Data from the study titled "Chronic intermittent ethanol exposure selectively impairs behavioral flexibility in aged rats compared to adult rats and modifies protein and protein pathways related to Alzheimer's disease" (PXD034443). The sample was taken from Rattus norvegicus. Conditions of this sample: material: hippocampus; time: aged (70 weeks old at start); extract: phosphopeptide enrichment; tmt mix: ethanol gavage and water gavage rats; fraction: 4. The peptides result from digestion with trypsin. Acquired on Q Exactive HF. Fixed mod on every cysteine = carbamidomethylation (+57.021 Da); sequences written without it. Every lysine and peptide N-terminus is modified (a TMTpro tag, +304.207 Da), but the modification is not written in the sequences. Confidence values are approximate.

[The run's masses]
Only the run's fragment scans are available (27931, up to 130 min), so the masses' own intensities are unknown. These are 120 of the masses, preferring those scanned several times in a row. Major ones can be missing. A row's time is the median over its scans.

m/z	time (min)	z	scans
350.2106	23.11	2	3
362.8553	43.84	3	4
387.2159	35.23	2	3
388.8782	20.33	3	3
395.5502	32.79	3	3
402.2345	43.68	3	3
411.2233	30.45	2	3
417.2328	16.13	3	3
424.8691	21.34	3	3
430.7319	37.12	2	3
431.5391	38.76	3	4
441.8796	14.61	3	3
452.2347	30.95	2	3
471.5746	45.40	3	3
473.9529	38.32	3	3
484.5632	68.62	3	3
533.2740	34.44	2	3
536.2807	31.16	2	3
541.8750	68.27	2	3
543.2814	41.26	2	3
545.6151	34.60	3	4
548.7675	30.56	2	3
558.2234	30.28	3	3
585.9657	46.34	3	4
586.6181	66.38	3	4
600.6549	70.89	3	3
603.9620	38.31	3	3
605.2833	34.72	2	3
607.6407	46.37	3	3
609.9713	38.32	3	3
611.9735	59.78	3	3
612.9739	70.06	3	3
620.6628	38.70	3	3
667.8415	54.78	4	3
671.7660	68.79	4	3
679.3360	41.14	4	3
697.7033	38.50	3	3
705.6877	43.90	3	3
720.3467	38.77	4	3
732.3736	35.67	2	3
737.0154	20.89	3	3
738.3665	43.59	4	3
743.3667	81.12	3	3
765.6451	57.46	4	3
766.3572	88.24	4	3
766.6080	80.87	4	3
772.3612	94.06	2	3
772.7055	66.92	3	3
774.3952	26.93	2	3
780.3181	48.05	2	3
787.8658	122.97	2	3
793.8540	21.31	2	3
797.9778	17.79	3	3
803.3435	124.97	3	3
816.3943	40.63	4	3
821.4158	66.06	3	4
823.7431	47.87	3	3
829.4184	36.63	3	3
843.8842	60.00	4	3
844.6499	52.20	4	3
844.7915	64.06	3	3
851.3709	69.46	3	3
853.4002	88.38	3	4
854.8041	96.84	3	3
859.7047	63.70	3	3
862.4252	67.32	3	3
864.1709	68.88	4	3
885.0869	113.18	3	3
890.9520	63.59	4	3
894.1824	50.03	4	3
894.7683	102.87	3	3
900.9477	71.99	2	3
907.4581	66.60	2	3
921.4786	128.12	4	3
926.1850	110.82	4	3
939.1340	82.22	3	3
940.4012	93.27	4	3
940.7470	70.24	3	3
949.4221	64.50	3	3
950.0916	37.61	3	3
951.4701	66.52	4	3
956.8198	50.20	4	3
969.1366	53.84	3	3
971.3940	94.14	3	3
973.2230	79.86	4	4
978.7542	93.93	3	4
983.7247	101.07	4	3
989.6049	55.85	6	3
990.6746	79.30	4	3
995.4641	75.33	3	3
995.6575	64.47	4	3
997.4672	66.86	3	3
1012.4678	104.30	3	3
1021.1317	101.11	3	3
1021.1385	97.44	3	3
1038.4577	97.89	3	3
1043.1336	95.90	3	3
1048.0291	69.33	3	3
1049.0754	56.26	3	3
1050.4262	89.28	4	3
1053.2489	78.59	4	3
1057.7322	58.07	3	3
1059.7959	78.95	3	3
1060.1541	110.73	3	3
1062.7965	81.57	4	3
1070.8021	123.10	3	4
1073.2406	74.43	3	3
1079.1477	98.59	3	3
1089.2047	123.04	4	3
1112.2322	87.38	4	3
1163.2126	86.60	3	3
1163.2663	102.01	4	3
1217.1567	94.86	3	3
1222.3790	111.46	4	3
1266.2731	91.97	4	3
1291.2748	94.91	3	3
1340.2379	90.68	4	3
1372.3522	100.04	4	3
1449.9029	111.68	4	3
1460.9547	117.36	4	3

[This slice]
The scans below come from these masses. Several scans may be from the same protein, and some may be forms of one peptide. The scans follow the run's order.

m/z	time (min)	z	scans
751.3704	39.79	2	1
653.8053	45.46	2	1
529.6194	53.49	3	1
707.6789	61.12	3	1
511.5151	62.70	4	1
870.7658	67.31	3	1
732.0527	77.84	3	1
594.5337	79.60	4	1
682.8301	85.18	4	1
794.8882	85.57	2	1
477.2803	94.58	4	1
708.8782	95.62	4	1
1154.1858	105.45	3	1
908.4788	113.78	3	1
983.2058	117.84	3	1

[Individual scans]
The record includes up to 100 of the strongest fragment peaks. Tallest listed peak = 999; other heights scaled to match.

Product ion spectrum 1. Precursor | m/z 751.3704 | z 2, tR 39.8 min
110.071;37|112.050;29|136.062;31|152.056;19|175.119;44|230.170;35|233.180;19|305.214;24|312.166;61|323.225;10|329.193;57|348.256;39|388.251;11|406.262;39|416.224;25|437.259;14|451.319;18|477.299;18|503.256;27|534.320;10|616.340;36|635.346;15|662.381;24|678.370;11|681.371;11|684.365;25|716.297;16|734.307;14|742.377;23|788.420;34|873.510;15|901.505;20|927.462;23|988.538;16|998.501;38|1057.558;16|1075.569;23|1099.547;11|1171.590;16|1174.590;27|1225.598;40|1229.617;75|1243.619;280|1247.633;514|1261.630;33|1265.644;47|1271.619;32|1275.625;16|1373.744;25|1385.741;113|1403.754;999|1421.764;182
Explained peaks: y1 = 175.119 | y3 = 329.193 | y4 = 416.224 | y5 = 503.256 | y6 = 616.340 | b1 = 406.262 | b2 = 477.299 | b3 = 534.320 | b4 = 662.381 | y3-NH3 = 312.166 | y10-H3PO4 = 927.462 | y11-H3PO4 = 998.501 | b6-H3PO4 = 788.420 | b7-H3PO4 = 901.505 | b8-H3PO4 = 988.538 | b9-H3PO4 = 1075.569 | tag ion = 305.214
Possible sequences: {"TAGQGS[+79.9663]ISSPGR": 0.99}
Protein: Proline rich 36 (Prr36, D3ZUH5)

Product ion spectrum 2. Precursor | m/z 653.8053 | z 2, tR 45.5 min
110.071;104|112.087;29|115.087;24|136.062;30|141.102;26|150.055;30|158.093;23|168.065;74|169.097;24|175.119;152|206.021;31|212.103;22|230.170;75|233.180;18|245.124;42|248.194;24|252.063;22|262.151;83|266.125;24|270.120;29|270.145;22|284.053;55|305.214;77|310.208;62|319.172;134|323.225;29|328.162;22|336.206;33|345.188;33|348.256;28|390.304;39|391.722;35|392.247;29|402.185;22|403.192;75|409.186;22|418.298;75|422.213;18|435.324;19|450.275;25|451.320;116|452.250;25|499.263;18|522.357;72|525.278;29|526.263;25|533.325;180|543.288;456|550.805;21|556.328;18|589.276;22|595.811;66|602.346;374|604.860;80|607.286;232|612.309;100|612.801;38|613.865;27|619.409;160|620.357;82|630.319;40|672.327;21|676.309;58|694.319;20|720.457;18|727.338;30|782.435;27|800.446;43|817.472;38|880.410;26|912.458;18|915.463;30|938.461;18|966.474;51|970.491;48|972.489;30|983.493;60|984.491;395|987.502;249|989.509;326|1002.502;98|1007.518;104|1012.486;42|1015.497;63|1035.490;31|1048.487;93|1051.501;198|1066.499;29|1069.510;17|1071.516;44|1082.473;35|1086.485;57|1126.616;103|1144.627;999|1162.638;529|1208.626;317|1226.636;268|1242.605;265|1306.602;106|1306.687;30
Explained peaks: y1 = 175.119 | y2 = 262.151 | y3 = 409.186 | y5 = 607.286 | b1 = 418.298 | b2 = 533.325 | y1-NH3 = 158.093 | y2-NH3 = 245.124 | y3-CH4SO = 345.188 | y5-CH4SO = 543.288 | y5-H2O = 589.276 | y6-H3PO4 = 676.309 | b3-H3PO4 = 602.346 | b5-H3PO4 = 800.446 | b5-H2O = 880.410 | a1 = 390.304 | a3 = 672.327 | parent = 1306.602 | immonium R-NH3 = 112.087 | tag ion = 305.214
Possible sequences: {"LDS[+79.9663]PTM[+15.9949]SR": 0.99}
Protein: Sodium/hydrogen exchanger 1 (Slc9a1, P26431)

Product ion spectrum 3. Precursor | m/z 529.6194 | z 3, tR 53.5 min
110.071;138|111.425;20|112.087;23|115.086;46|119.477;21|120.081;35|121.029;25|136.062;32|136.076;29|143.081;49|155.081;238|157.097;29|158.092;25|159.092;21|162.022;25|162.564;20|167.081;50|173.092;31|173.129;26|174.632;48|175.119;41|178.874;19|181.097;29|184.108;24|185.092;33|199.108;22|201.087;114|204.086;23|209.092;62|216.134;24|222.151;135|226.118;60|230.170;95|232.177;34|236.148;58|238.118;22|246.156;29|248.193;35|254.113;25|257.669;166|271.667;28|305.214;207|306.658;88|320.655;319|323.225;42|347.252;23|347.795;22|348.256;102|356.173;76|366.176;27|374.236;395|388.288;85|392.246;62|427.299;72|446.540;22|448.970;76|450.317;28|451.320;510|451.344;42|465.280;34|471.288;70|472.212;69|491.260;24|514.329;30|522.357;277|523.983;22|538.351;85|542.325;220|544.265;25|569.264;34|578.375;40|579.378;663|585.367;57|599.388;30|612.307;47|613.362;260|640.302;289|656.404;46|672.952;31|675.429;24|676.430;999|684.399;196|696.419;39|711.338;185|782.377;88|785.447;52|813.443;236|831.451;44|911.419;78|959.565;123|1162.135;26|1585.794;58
Explained peaks: y1 = 451.320 | y2 = 522.357 | y3 = 579.378 | y4 = 676.430 | b1 = 472.212 | b2 = 569.264 | b3 = 640.302 | b4 = 711.338 | b5 = 782.377 | b6 = 911.419 | b2-H3PO4 = 471.288 | b3-H3PO4 = 542.325 | b4-H3PO4 = 613.362 | b5-H3PO4 = 684.399 | b6-H3PO4 = 813.443 | a3 = 612.307 | internal AA-CO = 115.086 | internal AA = 143.081 | internal PG = 155.081 | internal AE-CO = 173.092 | internal AE = 201.087 | internal PGA = 226.118 | tag ion = 305.214
Possible sequences: {"S[+79.9663]PAAAEPGAK": 0.99}
Protein: Myristoylated alanine-rich C-kinase substrate (Marcks, P30009)

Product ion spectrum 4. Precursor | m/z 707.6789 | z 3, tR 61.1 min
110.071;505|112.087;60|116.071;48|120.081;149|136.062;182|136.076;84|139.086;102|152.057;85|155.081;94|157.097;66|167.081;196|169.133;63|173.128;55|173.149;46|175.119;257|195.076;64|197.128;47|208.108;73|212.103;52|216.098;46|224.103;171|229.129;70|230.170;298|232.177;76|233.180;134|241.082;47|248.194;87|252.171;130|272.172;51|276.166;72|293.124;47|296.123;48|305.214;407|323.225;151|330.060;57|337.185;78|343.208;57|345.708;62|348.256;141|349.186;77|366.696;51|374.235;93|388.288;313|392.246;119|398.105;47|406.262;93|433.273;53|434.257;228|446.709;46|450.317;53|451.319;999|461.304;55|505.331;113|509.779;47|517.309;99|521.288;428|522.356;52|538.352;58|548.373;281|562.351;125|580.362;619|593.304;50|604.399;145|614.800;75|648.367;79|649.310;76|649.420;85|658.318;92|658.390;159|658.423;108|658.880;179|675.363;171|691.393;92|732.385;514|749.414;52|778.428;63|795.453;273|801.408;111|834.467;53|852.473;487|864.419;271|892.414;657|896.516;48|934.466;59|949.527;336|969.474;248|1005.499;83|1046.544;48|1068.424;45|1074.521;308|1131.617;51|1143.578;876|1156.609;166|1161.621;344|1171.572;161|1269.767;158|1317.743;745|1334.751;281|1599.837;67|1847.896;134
Explained peaks: y1 = 451.319 | y2 = 580.362 | y4 = 795.453 | y5 = 852.473 | y6 = 949.527 | b1 = 434.257 | b2 = 521.288 | b4 = 675.363 | b5 = 732.385 | b6 = 892.414 | b7 = 1005.499 | y2-H2O = 562.351 | y3-NH3 = 691.393 | y3-H2O^2 = 345.708 | y4-NH3 = 778.428 | y5-H2O = 834.467 | y7-H3PO4^2 = 509.779 | b8-H3PO4 = 1074.521 | b9-H3PO4 = 1171.572 | a1 = 406.262 | a6 = 864.419 | internal PGG = 212.103 | tag ion = 305.214
Possible sequences: {"ESPGGCIS[+79.9663]PGSQEK": 0.99}
Protein: Microtubule-associated protein 9 (Map9, D3ZAG3)

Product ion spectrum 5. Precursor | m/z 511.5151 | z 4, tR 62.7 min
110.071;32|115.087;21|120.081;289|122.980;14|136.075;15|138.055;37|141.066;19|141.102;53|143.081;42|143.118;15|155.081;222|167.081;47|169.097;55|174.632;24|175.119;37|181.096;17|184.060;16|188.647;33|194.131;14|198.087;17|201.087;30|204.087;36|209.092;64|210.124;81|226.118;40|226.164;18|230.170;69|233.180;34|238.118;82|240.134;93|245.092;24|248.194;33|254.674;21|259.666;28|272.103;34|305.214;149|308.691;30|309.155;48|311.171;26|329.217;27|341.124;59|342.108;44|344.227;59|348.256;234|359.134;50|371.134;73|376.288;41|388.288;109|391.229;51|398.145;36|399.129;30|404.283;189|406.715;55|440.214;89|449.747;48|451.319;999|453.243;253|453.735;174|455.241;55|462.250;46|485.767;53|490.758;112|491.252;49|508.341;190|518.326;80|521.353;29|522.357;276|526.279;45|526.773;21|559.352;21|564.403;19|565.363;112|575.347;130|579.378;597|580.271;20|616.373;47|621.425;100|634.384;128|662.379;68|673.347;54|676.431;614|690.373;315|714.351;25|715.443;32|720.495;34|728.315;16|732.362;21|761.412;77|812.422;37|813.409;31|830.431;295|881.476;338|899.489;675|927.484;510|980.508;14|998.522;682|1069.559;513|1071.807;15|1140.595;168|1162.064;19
Against scan 3, this peptide measures about 456.19 Da heavier. The peaks in common include that scan's y1, y2, y3 and y4.
Explained peaks: y1 = 451.319 | y1^2 = 226.164 | y2 = 522.357 | y3 = 579.378 | y4 = 676.431 | b1 = 404.283 | b2 = 518.326 | b3 = 575.347 | b4 = 690.373 | b5 = 761.412 | b4-NH3 = 673.347 | b6-H3PO4 = 830.431 | b7-H3PO4 = 927.484 | b8-H3PO4 = 998.522 | b9-H3PO4 = 1069.559 | b10-H3PO4 = 1140.595 | a1 = 376.288 | a4 = 662.379 | internal AA-CO = 115.087 | internal PA-CO = 141.102 | internal AA = 143.081 | internal PG = 155.081 | internal PA = 169.097 | internal AE = 201.087 | internal PGA = 226.118 | internal PAA = 240.134 | internal PAAA = 311.171 | internal PAAAE = 440.214 | tag ion = 305.214
Possible sequences: {"VNGDAS[+79.9663]PAAAEPGAK": 0.99}
Protein: Myristoylated alanine-rich C-kinase substrate (Marcks, P30009)

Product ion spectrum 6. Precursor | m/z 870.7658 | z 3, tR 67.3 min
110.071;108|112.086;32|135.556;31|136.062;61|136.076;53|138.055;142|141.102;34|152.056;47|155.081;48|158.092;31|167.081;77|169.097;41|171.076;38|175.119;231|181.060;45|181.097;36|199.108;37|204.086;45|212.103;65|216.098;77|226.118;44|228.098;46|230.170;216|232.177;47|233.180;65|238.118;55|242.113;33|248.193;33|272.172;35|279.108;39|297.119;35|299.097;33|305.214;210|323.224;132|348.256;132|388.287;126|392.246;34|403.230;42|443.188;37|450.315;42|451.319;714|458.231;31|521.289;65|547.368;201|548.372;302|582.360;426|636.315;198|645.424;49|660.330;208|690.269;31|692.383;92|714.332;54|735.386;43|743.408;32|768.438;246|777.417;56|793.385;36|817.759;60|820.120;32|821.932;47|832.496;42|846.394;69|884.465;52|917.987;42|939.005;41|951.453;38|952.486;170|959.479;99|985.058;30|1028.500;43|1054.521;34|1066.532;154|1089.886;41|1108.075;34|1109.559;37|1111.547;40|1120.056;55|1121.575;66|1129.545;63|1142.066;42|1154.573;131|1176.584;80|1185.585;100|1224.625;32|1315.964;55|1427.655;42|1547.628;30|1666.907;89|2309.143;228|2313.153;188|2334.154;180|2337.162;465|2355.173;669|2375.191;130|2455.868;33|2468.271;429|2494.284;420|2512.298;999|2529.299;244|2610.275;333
Explained peaks: y1 = 175.119 | y3 = 403.230 | y5 = 660.330 | y7 = 846.394 | y8 = 959.479 | b2 = 521.289 | b3 = 636.315 | b4 = 735.386 | b6 = 951.453 | b7^2 = 692.383 | y1-NH3 = 158.092 | y9-H3PO4 = 1028.500 | y10-H3PO4 = 1129.545 | y14-H3PO4^2 = 939.005 | b9-H3PO4^2 = 777.417 | b10-H3PO4 = 1666.907 | b15-H3PO4^2 = 1120.056 | parent = 2610.275 | immonium R-NH3 = 112.086 | tag ion = 305.214
Possible sequences: {"TDDVSEKTS[+79.9663]LADQEEVR": 0.85, "TDDVSEKT[+79.9663]SLADQEEVR": 0.05}
Protein: Phospholipid-transporting ATPase (Atp8a1, A6JDA0)

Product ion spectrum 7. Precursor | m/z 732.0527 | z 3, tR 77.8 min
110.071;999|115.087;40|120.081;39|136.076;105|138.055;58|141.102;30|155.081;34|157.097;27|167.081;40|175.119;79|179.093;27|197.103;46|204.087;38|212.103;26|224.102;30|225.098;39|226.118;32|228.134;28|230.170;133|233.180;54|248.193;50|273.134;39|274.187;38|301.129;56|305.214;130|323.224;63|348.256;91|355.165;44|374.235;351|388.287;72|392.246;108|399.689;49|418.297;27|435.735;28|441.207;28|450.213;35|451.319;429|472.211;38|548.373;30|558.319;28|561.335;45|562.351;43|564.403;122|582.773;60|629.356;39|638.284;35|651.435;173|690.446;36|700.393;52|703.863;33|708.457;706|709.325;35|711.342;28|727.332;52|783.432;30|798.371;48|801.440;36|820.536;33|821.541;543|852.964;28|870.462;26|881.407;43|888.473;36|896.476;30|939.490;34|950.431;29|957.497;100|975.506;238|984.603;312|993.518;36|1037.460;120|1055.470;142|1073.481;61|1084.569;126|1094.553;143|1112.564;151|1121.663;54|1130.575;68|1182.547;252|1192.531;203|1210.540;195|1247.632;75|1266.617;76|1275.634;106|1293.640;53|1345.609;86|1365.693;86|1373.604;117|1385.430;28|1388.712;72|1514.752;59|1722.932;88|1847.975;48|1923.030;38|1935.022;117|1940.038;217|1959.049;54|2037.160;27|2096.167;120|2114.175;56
Explained peaks: y1 = 451.319 | y2 = 564.403 | y3 = 651.435 | y4 = 708.457 | y5 = 821.541 | y6 = 984.603 | y7 = 1121.663 | y7^2 = 561.335 | y14 = 1722.932 | b1 = 472.211 | b4 = 727.332 | b5 = 798.371 | b8 = 1073.481 | b9 = 1210.540 | b10 = 1373.604 | y4-H2O = 690.446 | y14-H2O^2 = 852.964 | b3-H3PO4 = 558.319 | b3-H2O = 638.284 | b4-H3PO4 = 629.356 | b4-H2O = 709.325 | b5-H3PO4 = 700.393 | b6-H3PO4 = 801.440 | b6-H2O = 881.407 | b7-H3PO4 = 888.473 | b8-H3PO4 = 975.506 | b8-H2O = 1055.470 | b9-H3PO4 = 1112.564 | b9-H2O = 1192.531 | b10-H3PO4 = 1275.634 | b11-H3PO4 = 1388.712 | a9 = 1182.547 | a10 = 1345.609 | internal SH-CO = 197.103 | internal SH = 225.098 | internal HY-CO = 273.134 | internal HY = 301.129 | immonium H = 110.071 | immonium Y = 136.076 | tag ion = 305.214
Possible sequences: {"S[+79.9663]PSAATSSHYLGSLK": 0.98}
Protein: Microtubule-associated protein 9 (Map9, D3ZAG3)

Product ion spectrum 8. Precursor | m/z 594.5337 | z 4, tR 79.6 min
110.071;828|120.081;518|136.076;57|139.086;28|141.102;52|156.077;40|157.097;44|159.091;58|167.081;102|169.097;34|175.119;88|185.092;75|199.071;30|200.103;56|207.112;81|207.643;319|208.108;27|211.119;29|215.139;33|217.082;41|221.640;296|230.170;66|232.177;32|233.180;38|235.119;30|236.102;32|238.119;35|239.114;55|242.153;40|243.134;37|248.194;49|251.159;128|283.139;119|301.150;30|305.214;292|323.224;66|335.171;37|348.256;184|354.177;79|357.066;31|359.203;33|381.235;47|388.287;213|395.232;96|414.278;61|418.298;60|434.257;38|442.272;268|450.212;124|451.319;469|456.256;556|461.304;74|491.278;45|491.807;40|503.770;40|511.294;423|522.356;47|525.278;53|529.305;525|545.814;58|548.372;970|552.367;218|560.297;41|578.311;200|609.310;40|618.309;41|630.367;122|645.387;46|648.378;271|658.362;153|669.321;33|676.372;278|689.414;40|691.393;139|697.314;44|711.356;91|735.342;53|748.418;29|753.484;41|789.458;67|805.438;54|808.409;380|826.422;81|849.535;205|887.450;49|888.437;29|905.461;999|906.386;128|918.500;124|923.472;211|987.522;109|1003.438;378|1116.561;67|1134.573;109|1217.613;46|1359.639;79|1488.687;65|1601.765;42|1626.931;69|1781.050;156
Explained peaks: y1 = 175.119 | y3 = 359.203 | y4 = 456.256 | y7 = 906.386 | y8 = 1003.438 | b1 = 442.272 | b1^2 = 221.640 | b2 = 529.305 | b3 = 676.372 | b4 = 789.458 | b4^2 = 395.232 | b5 = 918.500 | b7 = 1134.573 | b8^2 = 618.309 | y5-H3PO4 = 525.278 | y6-H3PO4 = 711.356 | y7-H3PO4 = 808.409 | y8-H3PO4 = 905.461 | y12-H3PO4 = 1359.639 | y13-H3PO4 = 1488.687 | y14-H3PO4 = 1601.765 | b2-H2O = 511.294 | b3-H2O = 658.362 | b6-H2O = 987.522 | b7-H2O = 1116.561 | b8-H2O = 1217.613 | b8-H2O^2 = 609.310 | a1 = 414.278 | a3 = 648.378 | internal PS-CO = 157.097 | internal PS-H2O = 167.081 | internal PS = 185.092 | internal ES-H2O = 199.071 | internal TH-CO = 211.119 | internal LE-CO = 215.139 | internal ES = 217.082 | internal HP = 235.119 | internal TH = 239.114 | internal LE = 243.134 | immonium H = 110.071 | immonium F = 120.081 | immonium W = 159.091 | tag ion = 305.214
Possible sequences: {"HSFLESETHPPWS[+79.9663]PPSR": 0.99}
Protein: Microtubule-associated protein 9 (Map9, D3ZAG3)

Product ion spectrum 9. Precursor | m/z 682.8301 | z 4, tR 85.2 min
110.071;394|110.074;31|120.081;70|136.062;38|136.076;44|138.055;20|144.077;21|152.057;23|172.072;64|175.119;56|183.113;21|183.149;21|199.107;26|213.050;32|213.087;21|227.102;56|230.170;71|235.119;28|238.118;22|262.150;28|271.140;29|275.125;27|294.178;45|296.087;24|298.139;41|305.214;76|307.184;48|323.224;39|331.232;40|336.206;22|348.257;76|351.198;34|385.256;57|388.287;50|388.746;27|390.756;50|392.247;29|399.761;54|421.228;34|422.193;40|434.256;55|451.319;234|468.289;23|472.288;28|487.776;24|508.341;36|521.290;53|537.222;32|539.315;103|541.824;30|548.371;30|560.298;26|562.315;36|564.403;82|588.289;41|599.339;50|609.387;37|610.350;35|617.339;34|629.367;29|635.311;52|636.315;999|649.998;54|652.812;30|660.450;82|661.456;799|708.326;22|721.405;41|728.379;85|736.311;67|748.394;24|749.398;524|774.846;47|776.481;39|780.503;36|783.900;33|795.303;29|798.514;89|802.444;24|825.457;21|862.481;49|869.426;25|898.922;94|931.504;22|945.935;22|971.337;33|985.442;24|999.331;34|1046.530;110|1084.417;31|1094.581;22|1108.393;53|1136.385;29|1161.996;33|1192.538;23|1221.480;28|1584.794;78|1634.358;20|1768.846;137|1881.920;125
Explained peaks: y1 = 451.319 | y2 = 564.403 | y3 = 661.456 | y3^2 = 331.232 | y4 = 798.514 | y4^2 = 399.761 | y5^2 = 468.289 | y6^2 = 541.824 | y7^2 = 599.339 | y9^2 = 728.379 | y10 = 1584.794 | b1 = 434.256 | b2 = 521.290 | b3 = 636.315 | b4 = 749.398 | b5 = 862.481 | y4-H2O = 780.503 | y10-H2O^2 = 783.900 | y12-H3PO4 = 1768.846 | y13-H3PO4 = 1881.920 | b6-H3PO4 = 931.504 | b7-H3PO4 = 1046.530 | b14-H3PO4^2 = 985.442 | a4 = 721.405 | internal HP = 235.119 | internal HH = 275.125 | internal FHH = 422.193 | internal DFHH = 537.222 | immonium H = 110.071 | immonium F = 120.081 | tag ion = 305.214
Possible sequences: {"ESDILS[+79.9663]DEEEDFHHPLK": 0.99}
Protein: TIAM Rac1 associated GEF 2 (Tiam2, D3ZMS5)

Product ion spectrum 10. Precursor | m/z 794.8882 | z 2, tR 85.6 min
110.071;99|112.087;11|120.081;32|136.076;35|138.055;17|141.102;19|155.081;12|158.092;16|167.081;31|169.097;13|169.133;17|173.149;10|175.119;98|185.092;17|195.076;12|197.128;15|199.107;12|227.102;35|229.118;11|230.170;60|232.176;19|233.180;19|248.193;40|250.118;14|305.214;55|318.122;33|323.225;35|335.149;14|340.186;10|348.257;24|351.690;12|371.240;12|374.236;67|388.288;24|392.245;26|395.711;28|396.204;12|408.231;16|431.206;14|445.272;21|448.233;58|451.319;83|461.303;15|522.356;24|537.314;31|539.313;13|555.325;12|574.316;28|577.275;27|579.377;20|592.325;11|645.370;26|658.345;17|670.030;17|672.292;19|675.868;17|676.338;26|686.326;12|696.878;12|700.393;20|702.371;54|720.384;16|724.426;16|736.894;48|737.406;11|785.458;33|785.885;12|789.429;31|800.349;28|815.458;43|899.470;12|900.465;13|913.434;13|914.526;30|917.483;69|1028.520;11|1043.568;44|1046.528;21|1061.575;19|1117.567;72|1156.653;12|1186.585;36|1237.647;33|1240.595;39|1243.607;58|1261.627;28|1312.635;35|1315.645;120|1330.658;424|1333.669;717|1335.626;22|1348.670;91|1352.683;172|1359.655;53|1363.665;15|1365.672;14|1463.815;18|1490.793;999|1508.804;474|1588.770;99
Explained peaks: y1 = 175.119 | y2 = 335.149 | y3 = 448.233 | y4 = 577.275 | y5 = 676.338 | y6 = 789.429 | y7 = 917.483 | y8 = 1046.528 | y9 = 1117.567 | b3 = 672.292 | b4 = 800.349 | b5 = 913.434 | y1-NH3 = 158.092 | y2-NH3 = 318.122 | y3-NH3 = 431.206 | y7-H2O = 899.470 | y7-NH3 = 900.465 | y8-H2O = 1028.520 | b2-H3PO4 = 445.272 | b3-H3PO4 = 574.316 | b4-H3PO4 = 702.371 | b5-H3PO4 = 815.458 | b6-H3PO4 = 914.526 | b7-H3PO4 = 1043.568 | b8-H3PO4 = 1156.653 | parent-H2O^2 = 785.885 | parent = 1588.770 | immonium R-NH3 = 112.087 | tag ion = 305.214
Possible sequences: {"S[+79.9663]AEQIVELCR": 0.90}
Protein: TIAM Rac1 associated GEF 2 (Tiam2, D3ZMS5)

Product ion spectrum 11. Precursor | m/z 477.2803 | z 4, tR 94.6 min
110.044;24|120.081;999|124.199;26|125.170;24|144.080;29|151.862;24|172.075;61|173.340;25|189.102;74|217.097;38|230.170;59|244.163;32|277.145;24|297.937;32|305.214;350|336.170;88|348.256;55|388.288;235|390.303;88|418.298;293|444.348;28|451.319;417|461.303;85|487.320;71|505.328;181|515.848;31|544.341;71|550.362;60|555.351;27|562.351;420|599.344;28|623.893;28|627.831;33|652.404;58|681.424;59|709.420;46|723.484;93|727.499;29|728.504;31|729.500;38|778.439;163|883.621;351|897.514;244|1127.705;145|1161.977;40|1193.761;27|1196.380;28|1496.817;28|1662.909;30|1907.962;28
Explained peaks: y1 = 451.319 | y2 = 883.621 | y3^2 = 515.848 | y4^2 = 599.344 | b1 = 418.298 | b2 = 505.328 | b3 = 562.351 | b4 = 709.420 | y4-H3PO4^2 = 550.362 | y5-H3PO4^2 = 623.893 | y6-H3PO4^2 = 652.404 | b2-H2O = 487.320 | b3-H2O = 544.341 | b5-H3PO4 = 778.439 | a1 = 390.303 | a4 = 681.424 | immonium F = 120.081 | tag ion = 305.214
Possible sequences: {"LSGFS[+79.9663]FKK": 0.99}
Protein: Myristoylated alanine-rich C-kinase substrate (Marcks, P30009)

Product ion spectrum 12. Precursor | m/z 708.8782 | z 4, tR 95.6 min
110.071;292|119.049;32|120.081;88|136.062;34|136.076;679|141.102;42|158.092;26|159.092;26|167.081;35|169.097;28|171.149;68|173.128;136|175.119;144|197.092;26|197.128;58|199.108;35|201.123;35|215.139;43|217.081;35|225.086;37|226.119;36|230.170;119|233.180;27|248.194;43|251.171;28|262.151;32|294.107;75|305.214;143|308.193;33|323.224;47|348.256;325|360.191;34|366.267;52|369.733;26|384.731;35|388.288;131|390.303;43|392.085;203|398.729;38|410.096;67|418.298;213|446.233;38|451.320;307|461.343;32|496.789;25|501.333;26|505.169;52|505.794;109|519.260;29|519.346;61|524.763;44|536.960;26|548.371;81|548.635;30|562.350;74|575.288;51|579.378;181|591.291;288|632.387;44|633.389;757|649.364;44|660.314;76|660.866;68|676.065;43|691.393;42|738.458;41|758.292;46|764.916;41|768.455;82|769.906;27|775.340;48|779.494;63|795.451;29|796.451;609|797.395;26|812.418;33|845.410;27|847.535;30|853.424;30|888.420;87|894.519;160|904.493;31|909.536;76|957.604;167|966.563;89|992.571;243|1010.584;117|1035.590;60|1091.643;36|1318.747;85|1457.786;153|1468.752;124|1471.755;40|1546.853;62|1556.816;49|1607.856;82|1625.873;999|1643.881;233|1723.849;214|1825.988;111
Compared with scan 2, this peptide measures about 1525.89 Da heavier. Recurring here: that scan's b1, y1 and y2.
Explained peaks: y1 = 175.119 | y2 = 262.151 | y5 = 591.291 | y6 = 758.292 | y10^3 = 519.260 | y12 = 1723.849 | y12^3 = 575.288 | b1 = 418.298 | b2 = 519.346 | b3 = 633.389 | b4 = 796.451 | b5 = 909.536 | b6 = 1010.584 | y1-NH3 = 158.092 | y6-H3PO4 = 660.314 | y7-H3PO4 = 775.340 | y8-H3PO4 = 888.420 | y9-H3PO4^2 = 660.866 | y10-H3PO4 = 1457.786 | y11-H3PO4^2 = 764.916 | y12-H3PO4 = 1625.873 | y12-H2O^2 = 853.424 | y14-H3PO4 = 1825.988 | b2-H2O = 501.333 | b6-H2O = 992.571 | b7-H2O = 1091.643 | a1 = 390.303 | a4 = 768.455 | internal PA-CO = 141.102 | internal PA = 169.097 | internal TV-CO = 173.128 | internal VP = 197.128 | internal PT = 199.108 | internal TV = 201.123 | internal LT = 215.139 | internal PAHK = 738.458 | internal PAHKLD = 966.563 | immonium H = 110.071 | immonium Y = 136.076 | tag ion = 305.214
Possible sequences: {"ITNYLTVPAHKLDS[+79.9663]PTMSR": 0.99}
Protein: Sodium/hydrogen exchanger 1 (Slc9a1, P26431)

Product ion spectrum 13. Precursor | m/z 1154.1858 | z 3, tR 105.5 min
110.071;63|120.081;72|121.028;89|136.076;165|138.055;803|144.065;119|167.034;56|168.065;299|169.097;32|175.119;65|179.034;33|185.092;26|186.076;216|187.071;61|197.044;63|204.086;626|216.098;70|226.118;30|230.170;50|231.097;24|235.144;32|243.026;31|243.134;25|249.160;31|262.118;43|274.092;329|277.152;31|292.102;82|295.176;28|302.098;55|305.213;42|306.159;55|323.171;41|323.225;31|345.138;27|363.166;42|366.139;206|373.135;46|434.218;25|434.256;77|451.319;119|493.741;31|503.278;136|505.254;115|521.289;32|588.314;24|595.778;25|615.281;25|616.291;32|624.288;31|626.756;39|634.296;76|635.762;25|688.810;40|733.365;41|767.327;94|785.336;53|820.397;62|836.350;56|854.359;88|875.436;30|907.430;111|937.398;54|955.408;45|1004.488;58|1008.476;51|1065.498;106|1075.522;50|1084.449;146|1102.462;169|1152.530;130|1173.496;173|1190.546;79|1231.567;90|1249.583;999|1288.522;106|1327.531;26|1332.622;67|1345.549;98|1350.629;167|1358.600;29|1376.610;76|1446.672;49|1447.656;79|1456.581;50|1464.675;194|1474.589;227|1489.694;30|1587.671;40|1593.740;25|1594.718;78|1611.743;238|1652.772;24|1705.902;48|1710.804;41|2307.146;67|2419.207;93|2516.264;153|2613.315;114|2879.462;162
Explained peaks: y1 = 175.119 | y2 = 306.159 | y3 = 434.218 | y4 = 505.254 | y5 = 634.296 | y6 = 733.365 | y7 = 820.397 | y8 = 907.430 | y9 = 1008.476 | y10 = 1065.498 | y11 = 1152.530 | y12 = 1249.583 | y13 = 1350.629 | y14 = 1464.675 | y15 = 1611.743 | y16 = 1710.804 | b1 = 434.256 | b4 = 785.336 | b7 = 1102.462 | b8 = 1173.496 | b9 = 1288.522 | b10 = 1345.549 | b11 = 1474.589 | b12 = 1587.671 | y5-H2O = 616.291 | y12-H2O = 1231.567 | y13-H2O = 1332.622 | y14-H2O = 1446.672 | y14-NH3 = 1447.656 | y15-H2O = 1593.740 | y15-NH3 = 1594.718 | b2-H3PO4 = 503.278 | b4-H2O = 767.327 | b5-H2O = 854.359 | b6-H3PO4 = 875.436 | b6-H2O = 955.408 | b7-H3PO4 = 1004.488 | b7-H2O = 1084.449 | b8-H3PO4 = 1075.522 | b9-H3PO4 = 1190.546 | b10-H2O = 1327.531 | b11-H3PO4 = 1376.610 | b11-H2O = 1456.581 | b12-H3PO4 = 1489.694 | b13-H3PO4 = 1652.772 | internal PS = 185.092 | internal AD = 187.071 | internal NT = 216.098 | internal TE = 231.097 | internal EL = 243.134 | internal LY-CO = 249.160 | internal FN = 262.118 | internal LY = 277.152 | internal DGE = 302.098 | internal FNT = 363.166 | internal EADG = 373.135 | immonium F = 120.081 | immonium Y = 136.076 | tag ion = 305.213
Possible sequences: {"ES[+79.9663]PSSTEADGELYVFNTPSGTSSVEAQMR": 0.80, "ESPS[+79.9663]STEADGELYVFNTPSGTSSVEAQMR": 0.15}
Protein: GRB2-associated binding protein 1 (Gab1, A0ABK0M2Z7)

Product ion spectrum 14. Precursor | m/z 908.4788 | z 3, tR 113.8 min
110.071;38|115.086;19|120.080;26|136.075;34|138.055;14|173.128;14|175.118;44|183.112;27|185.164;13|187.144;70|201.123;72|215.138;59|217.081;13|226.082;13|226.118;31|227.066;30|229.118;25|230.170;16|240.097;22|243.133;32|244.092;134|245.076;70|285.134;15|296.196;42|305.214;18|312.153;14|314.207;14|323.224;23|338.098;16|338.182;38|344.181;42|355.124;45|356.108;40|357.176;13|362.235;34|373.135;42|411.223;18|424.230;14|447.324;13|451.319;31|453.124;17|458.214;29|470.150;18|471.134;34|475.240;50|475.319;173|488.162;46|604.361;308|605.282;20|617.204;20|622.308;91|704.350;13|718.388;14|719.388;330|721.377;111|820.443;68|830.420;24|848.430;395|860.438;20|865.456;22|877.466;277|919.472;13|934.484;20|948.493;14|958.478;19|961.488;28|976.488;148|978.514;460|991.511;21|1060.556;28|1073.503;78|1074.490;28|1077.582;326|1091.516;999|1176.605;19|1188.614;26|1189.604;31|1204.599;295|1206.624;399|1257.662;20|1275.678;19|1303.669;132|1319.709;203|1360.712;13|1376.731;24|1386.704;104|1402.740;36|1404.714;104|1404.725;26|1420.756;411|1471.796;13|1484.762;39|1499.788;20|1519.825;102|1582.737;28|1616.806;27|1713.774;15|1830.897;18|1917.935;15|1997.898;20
Explained peaks: y1 = 175.118 | y2 = 338.182 | y3 = 475.240 | y4 = 622.308 | y5 = 721.377 | y6 = 820.443 | y7 = 877.466 | y8 = 978.514 | y9 = 1077.582 | y10 = 1206.624 | y11 = 1319.709 | y12 = 1420.756 | y13 = 1519.825 | b1 = 362.235 | b2 = 475.319 | b3 = 604.361 | b4 = 719.388 | b5 = 848.430 | b6 = 976.488 | b7 = 1091.516 | b8 = 1204.599 | b9 = 1303.669 | b10 = 1404.714 | y3-NH3 = 458.214 | y4-NH3 = 605.282 | y5-NH3 = 704.350 | y7-NH3 = 860.438 | y8-NH3 = 961.488 | y10-H2O = 1188.614 | y10-NH3 = 1189.604 | y12-H2O = 1402.740 | b5-H2O = 830.420 | b6-H2O = 958.478 | b7-H2O = 1073.503 | b7-NH3 = 1074.490 | b10-H2O = 1386.704 | b11-H2O = 1499.788 | a2 = 447.324 | a6 = 948.493 | a8 = 1176.605 | a9 = 1275.678 | internal VT-CO = 173.128 | internal VT-H2O = 183.112 | internal TL-CO = 187.144 | internal VT = 201.123 | internal TL = 215.138 | internal ED-CO = 217.081 | internal ED-H2O = 227.066 | internal DL = 229.118 | internal IE = 243.133 | internal QD = 244.092 | internal ED = 245.076 | internal FH = 285.134 | internal LVT-H2O = 296.196 | internal LVT = 314.207 | internal TLE = 344.181 | internal DEQ-H2O = 355.124 | internal QDL = 357.176 | internal DEQ = 373.135 | internal DEQD = 488.162 | immonium H = 110.071 | immonium F = 120.080 | immonium Y = 136.075 | tag ion = 305.214
Possible sequences: {"GIEDEQDLVTLEVTGVVFHYR": 0.99}
Protein: Neurocan core protein (Ncan, P55067)

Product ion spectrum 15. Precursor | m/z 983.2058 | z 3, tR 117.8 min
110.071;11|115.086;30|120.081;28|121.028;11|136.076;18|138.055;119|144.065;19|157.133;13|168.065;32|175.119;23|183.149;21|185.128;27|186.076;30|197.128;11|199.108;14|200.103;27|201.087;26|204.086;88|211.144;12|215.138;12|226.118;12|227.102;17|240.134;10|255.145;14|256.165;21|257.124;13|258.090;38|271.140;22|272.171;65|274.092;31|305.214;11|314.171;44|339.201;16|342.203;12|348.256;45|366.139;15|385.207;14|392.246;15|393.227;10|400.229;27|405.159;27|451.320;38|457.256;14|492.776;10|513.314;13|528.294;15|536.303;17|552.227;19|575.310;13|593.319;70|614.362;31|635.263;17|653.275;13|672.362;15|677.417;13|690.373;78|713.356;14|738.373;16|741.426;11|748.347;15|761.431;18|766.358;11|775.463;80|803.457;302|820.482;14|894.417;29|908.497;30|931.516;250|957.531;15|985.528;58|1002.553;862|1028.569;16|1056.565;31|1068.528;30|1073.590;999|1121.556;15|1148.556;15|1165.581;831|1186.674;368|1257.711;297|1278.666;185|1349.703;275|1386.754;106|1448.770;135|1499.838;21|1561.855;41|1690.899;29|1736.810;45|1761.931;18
Explained peaks: y1 = 175.119 | y2 = 272.171 | y3 = 400.229 | y4 = 513.314 | y5 = 614.362 | y6 = 761.431 | y7 = 908.497 | y8 = 1068.528 | y9 = 1165.581 | y10 = 1278.666 | y11 = 1349.703 | y12 = 1448.770 | y13 = 1561.855 | y14 = 1690.899 | y15 = 1761.931 | b1 = 392.246 | b3 = 536.303 | b4 = 593.319 | b5 = 690.373 | b6 = 803.457 | b7 = 931.516 | b8 = 1002.553 | b9 = 1073.590 | b10 = 1186.674 | b11 = 1257.711 | b12 = 1386.754 | b13 = 1499.838 | y2-NH3 = 255.145 | y9-NH3 = 1148.556 | b4-H2O = 575.310 | b5-H2O = 672.362 | b8-NH3 = 985.528 | b9-NH3 = 1056.565 | a6 = 775.463 | internal AL-CO = 157.133 | internal PI-CO = 183.149 | internal AL = 185.128 | internal TL-H2O = 197.128 | internal QA = 200.103 | internal AE = 201.087 | internal PI = 211.144 | internal TL = 215.138 | internal QP = 226.118 | internal AAL = 256.165 | internal PC = 258.090 | internal QAA = 271.140 | internal LAE = 314.171 | internal PIQ = 339.201 | internal ELV = 342.203 | internal ALAE = 385.207 | internal PCF = 405.159 | internal PCFF = 552.227 | internal PCFFT = 653.275 | internal PCFFTL = 766.358 | immonium F = 120.081 | tag ion = 305.214
Possible sequences: {"SGSGPIQAALAELVALPCFFTLQPR": 0.99}
Protein: Neurocan core protein (Ncan, P55067)

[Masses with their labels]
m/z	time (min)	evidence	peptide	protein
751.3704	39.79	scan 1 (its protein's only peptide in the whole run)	TAGQGS[+79.9663]ISSPGR	Prr36 (rests on one peptide)
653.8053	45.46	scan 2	LDS[+79.9663]PTM[+15.9949]SR	Slc9a1
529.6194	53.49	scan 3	S[+79.9663]PAAAEPGAK	Marcks
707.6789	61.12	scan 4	ESPGGCIS[+79.9663]PGSQEK	Map9
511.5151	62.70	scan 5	VNGDAS[+79.9663]PAAAEPGAK	Marcks
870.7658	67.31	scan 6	TDDVSEKTS[+79.9663]LADQEEVR (site uncertain)	Atp8a1
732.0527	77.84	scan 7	S[+79.9663]PSAATSSHYLGSLK	Map9
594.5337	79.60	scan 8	HSFLESETHPPWS[+79.9663]PPSR	Map9
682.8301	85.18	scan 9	ESDILS[+79.9663]DEEEDFHHPLK	Tiam2
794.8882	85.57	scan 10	S[+79.9663]AEQIVELCR	Tiam2
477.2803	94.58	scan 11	LSGFS[+79.9663]FKK	Marcks
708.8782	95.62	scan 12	ITNYLTVPAHKLDS[+79.9663]PTMSR	Slc9a1
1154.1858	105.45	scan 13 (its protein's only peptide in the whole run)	ES[+79.9663]PSSTEADGELYVFNTPSGTSSVEAQMR (site uncertain)	Gab1 (rests on one peptide)
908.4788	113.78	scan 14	GIEDEQDLVTLEVTGVVFHYR	Ncan
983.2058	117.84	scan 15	SGSGPIQAALAELVALPCFFTLQPR	Ncan

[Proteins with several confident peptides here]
- Scans 2 and 12: 2 peptides of Sodium/hydrogen exchanger 1 (Slc9a1, P26431). These scans cover residues 684-702 of its 820 residues.
- Scans 3, 5 and 11: 3 peptides of Myristoylated alanine-rich C-kinase substrate (Marcks, P30009). These scans cover residues 41-55 and 159-166 of its 309 residues.
- Scans 4, 7 and 8: 3 peptides of Microtubule-associated protein 9 (Map9, D3ZAG3). These scans cover residues 250-263, 389-403 and 623-639 of its 646 residues.
- Scans 9 and 10: 2 peptides of TIAM Rac1 associated GEF 2 (Tiam2, D3ZMS5). These scans cover residues 1081-1090 and 1583-1599 of its 1714 residues.
- Scans 14 and 15: 2 peptides of Neurocan core protein (Ncan, P55067). These scans cover residues 41-65 and 144-164 of its 1257 residues.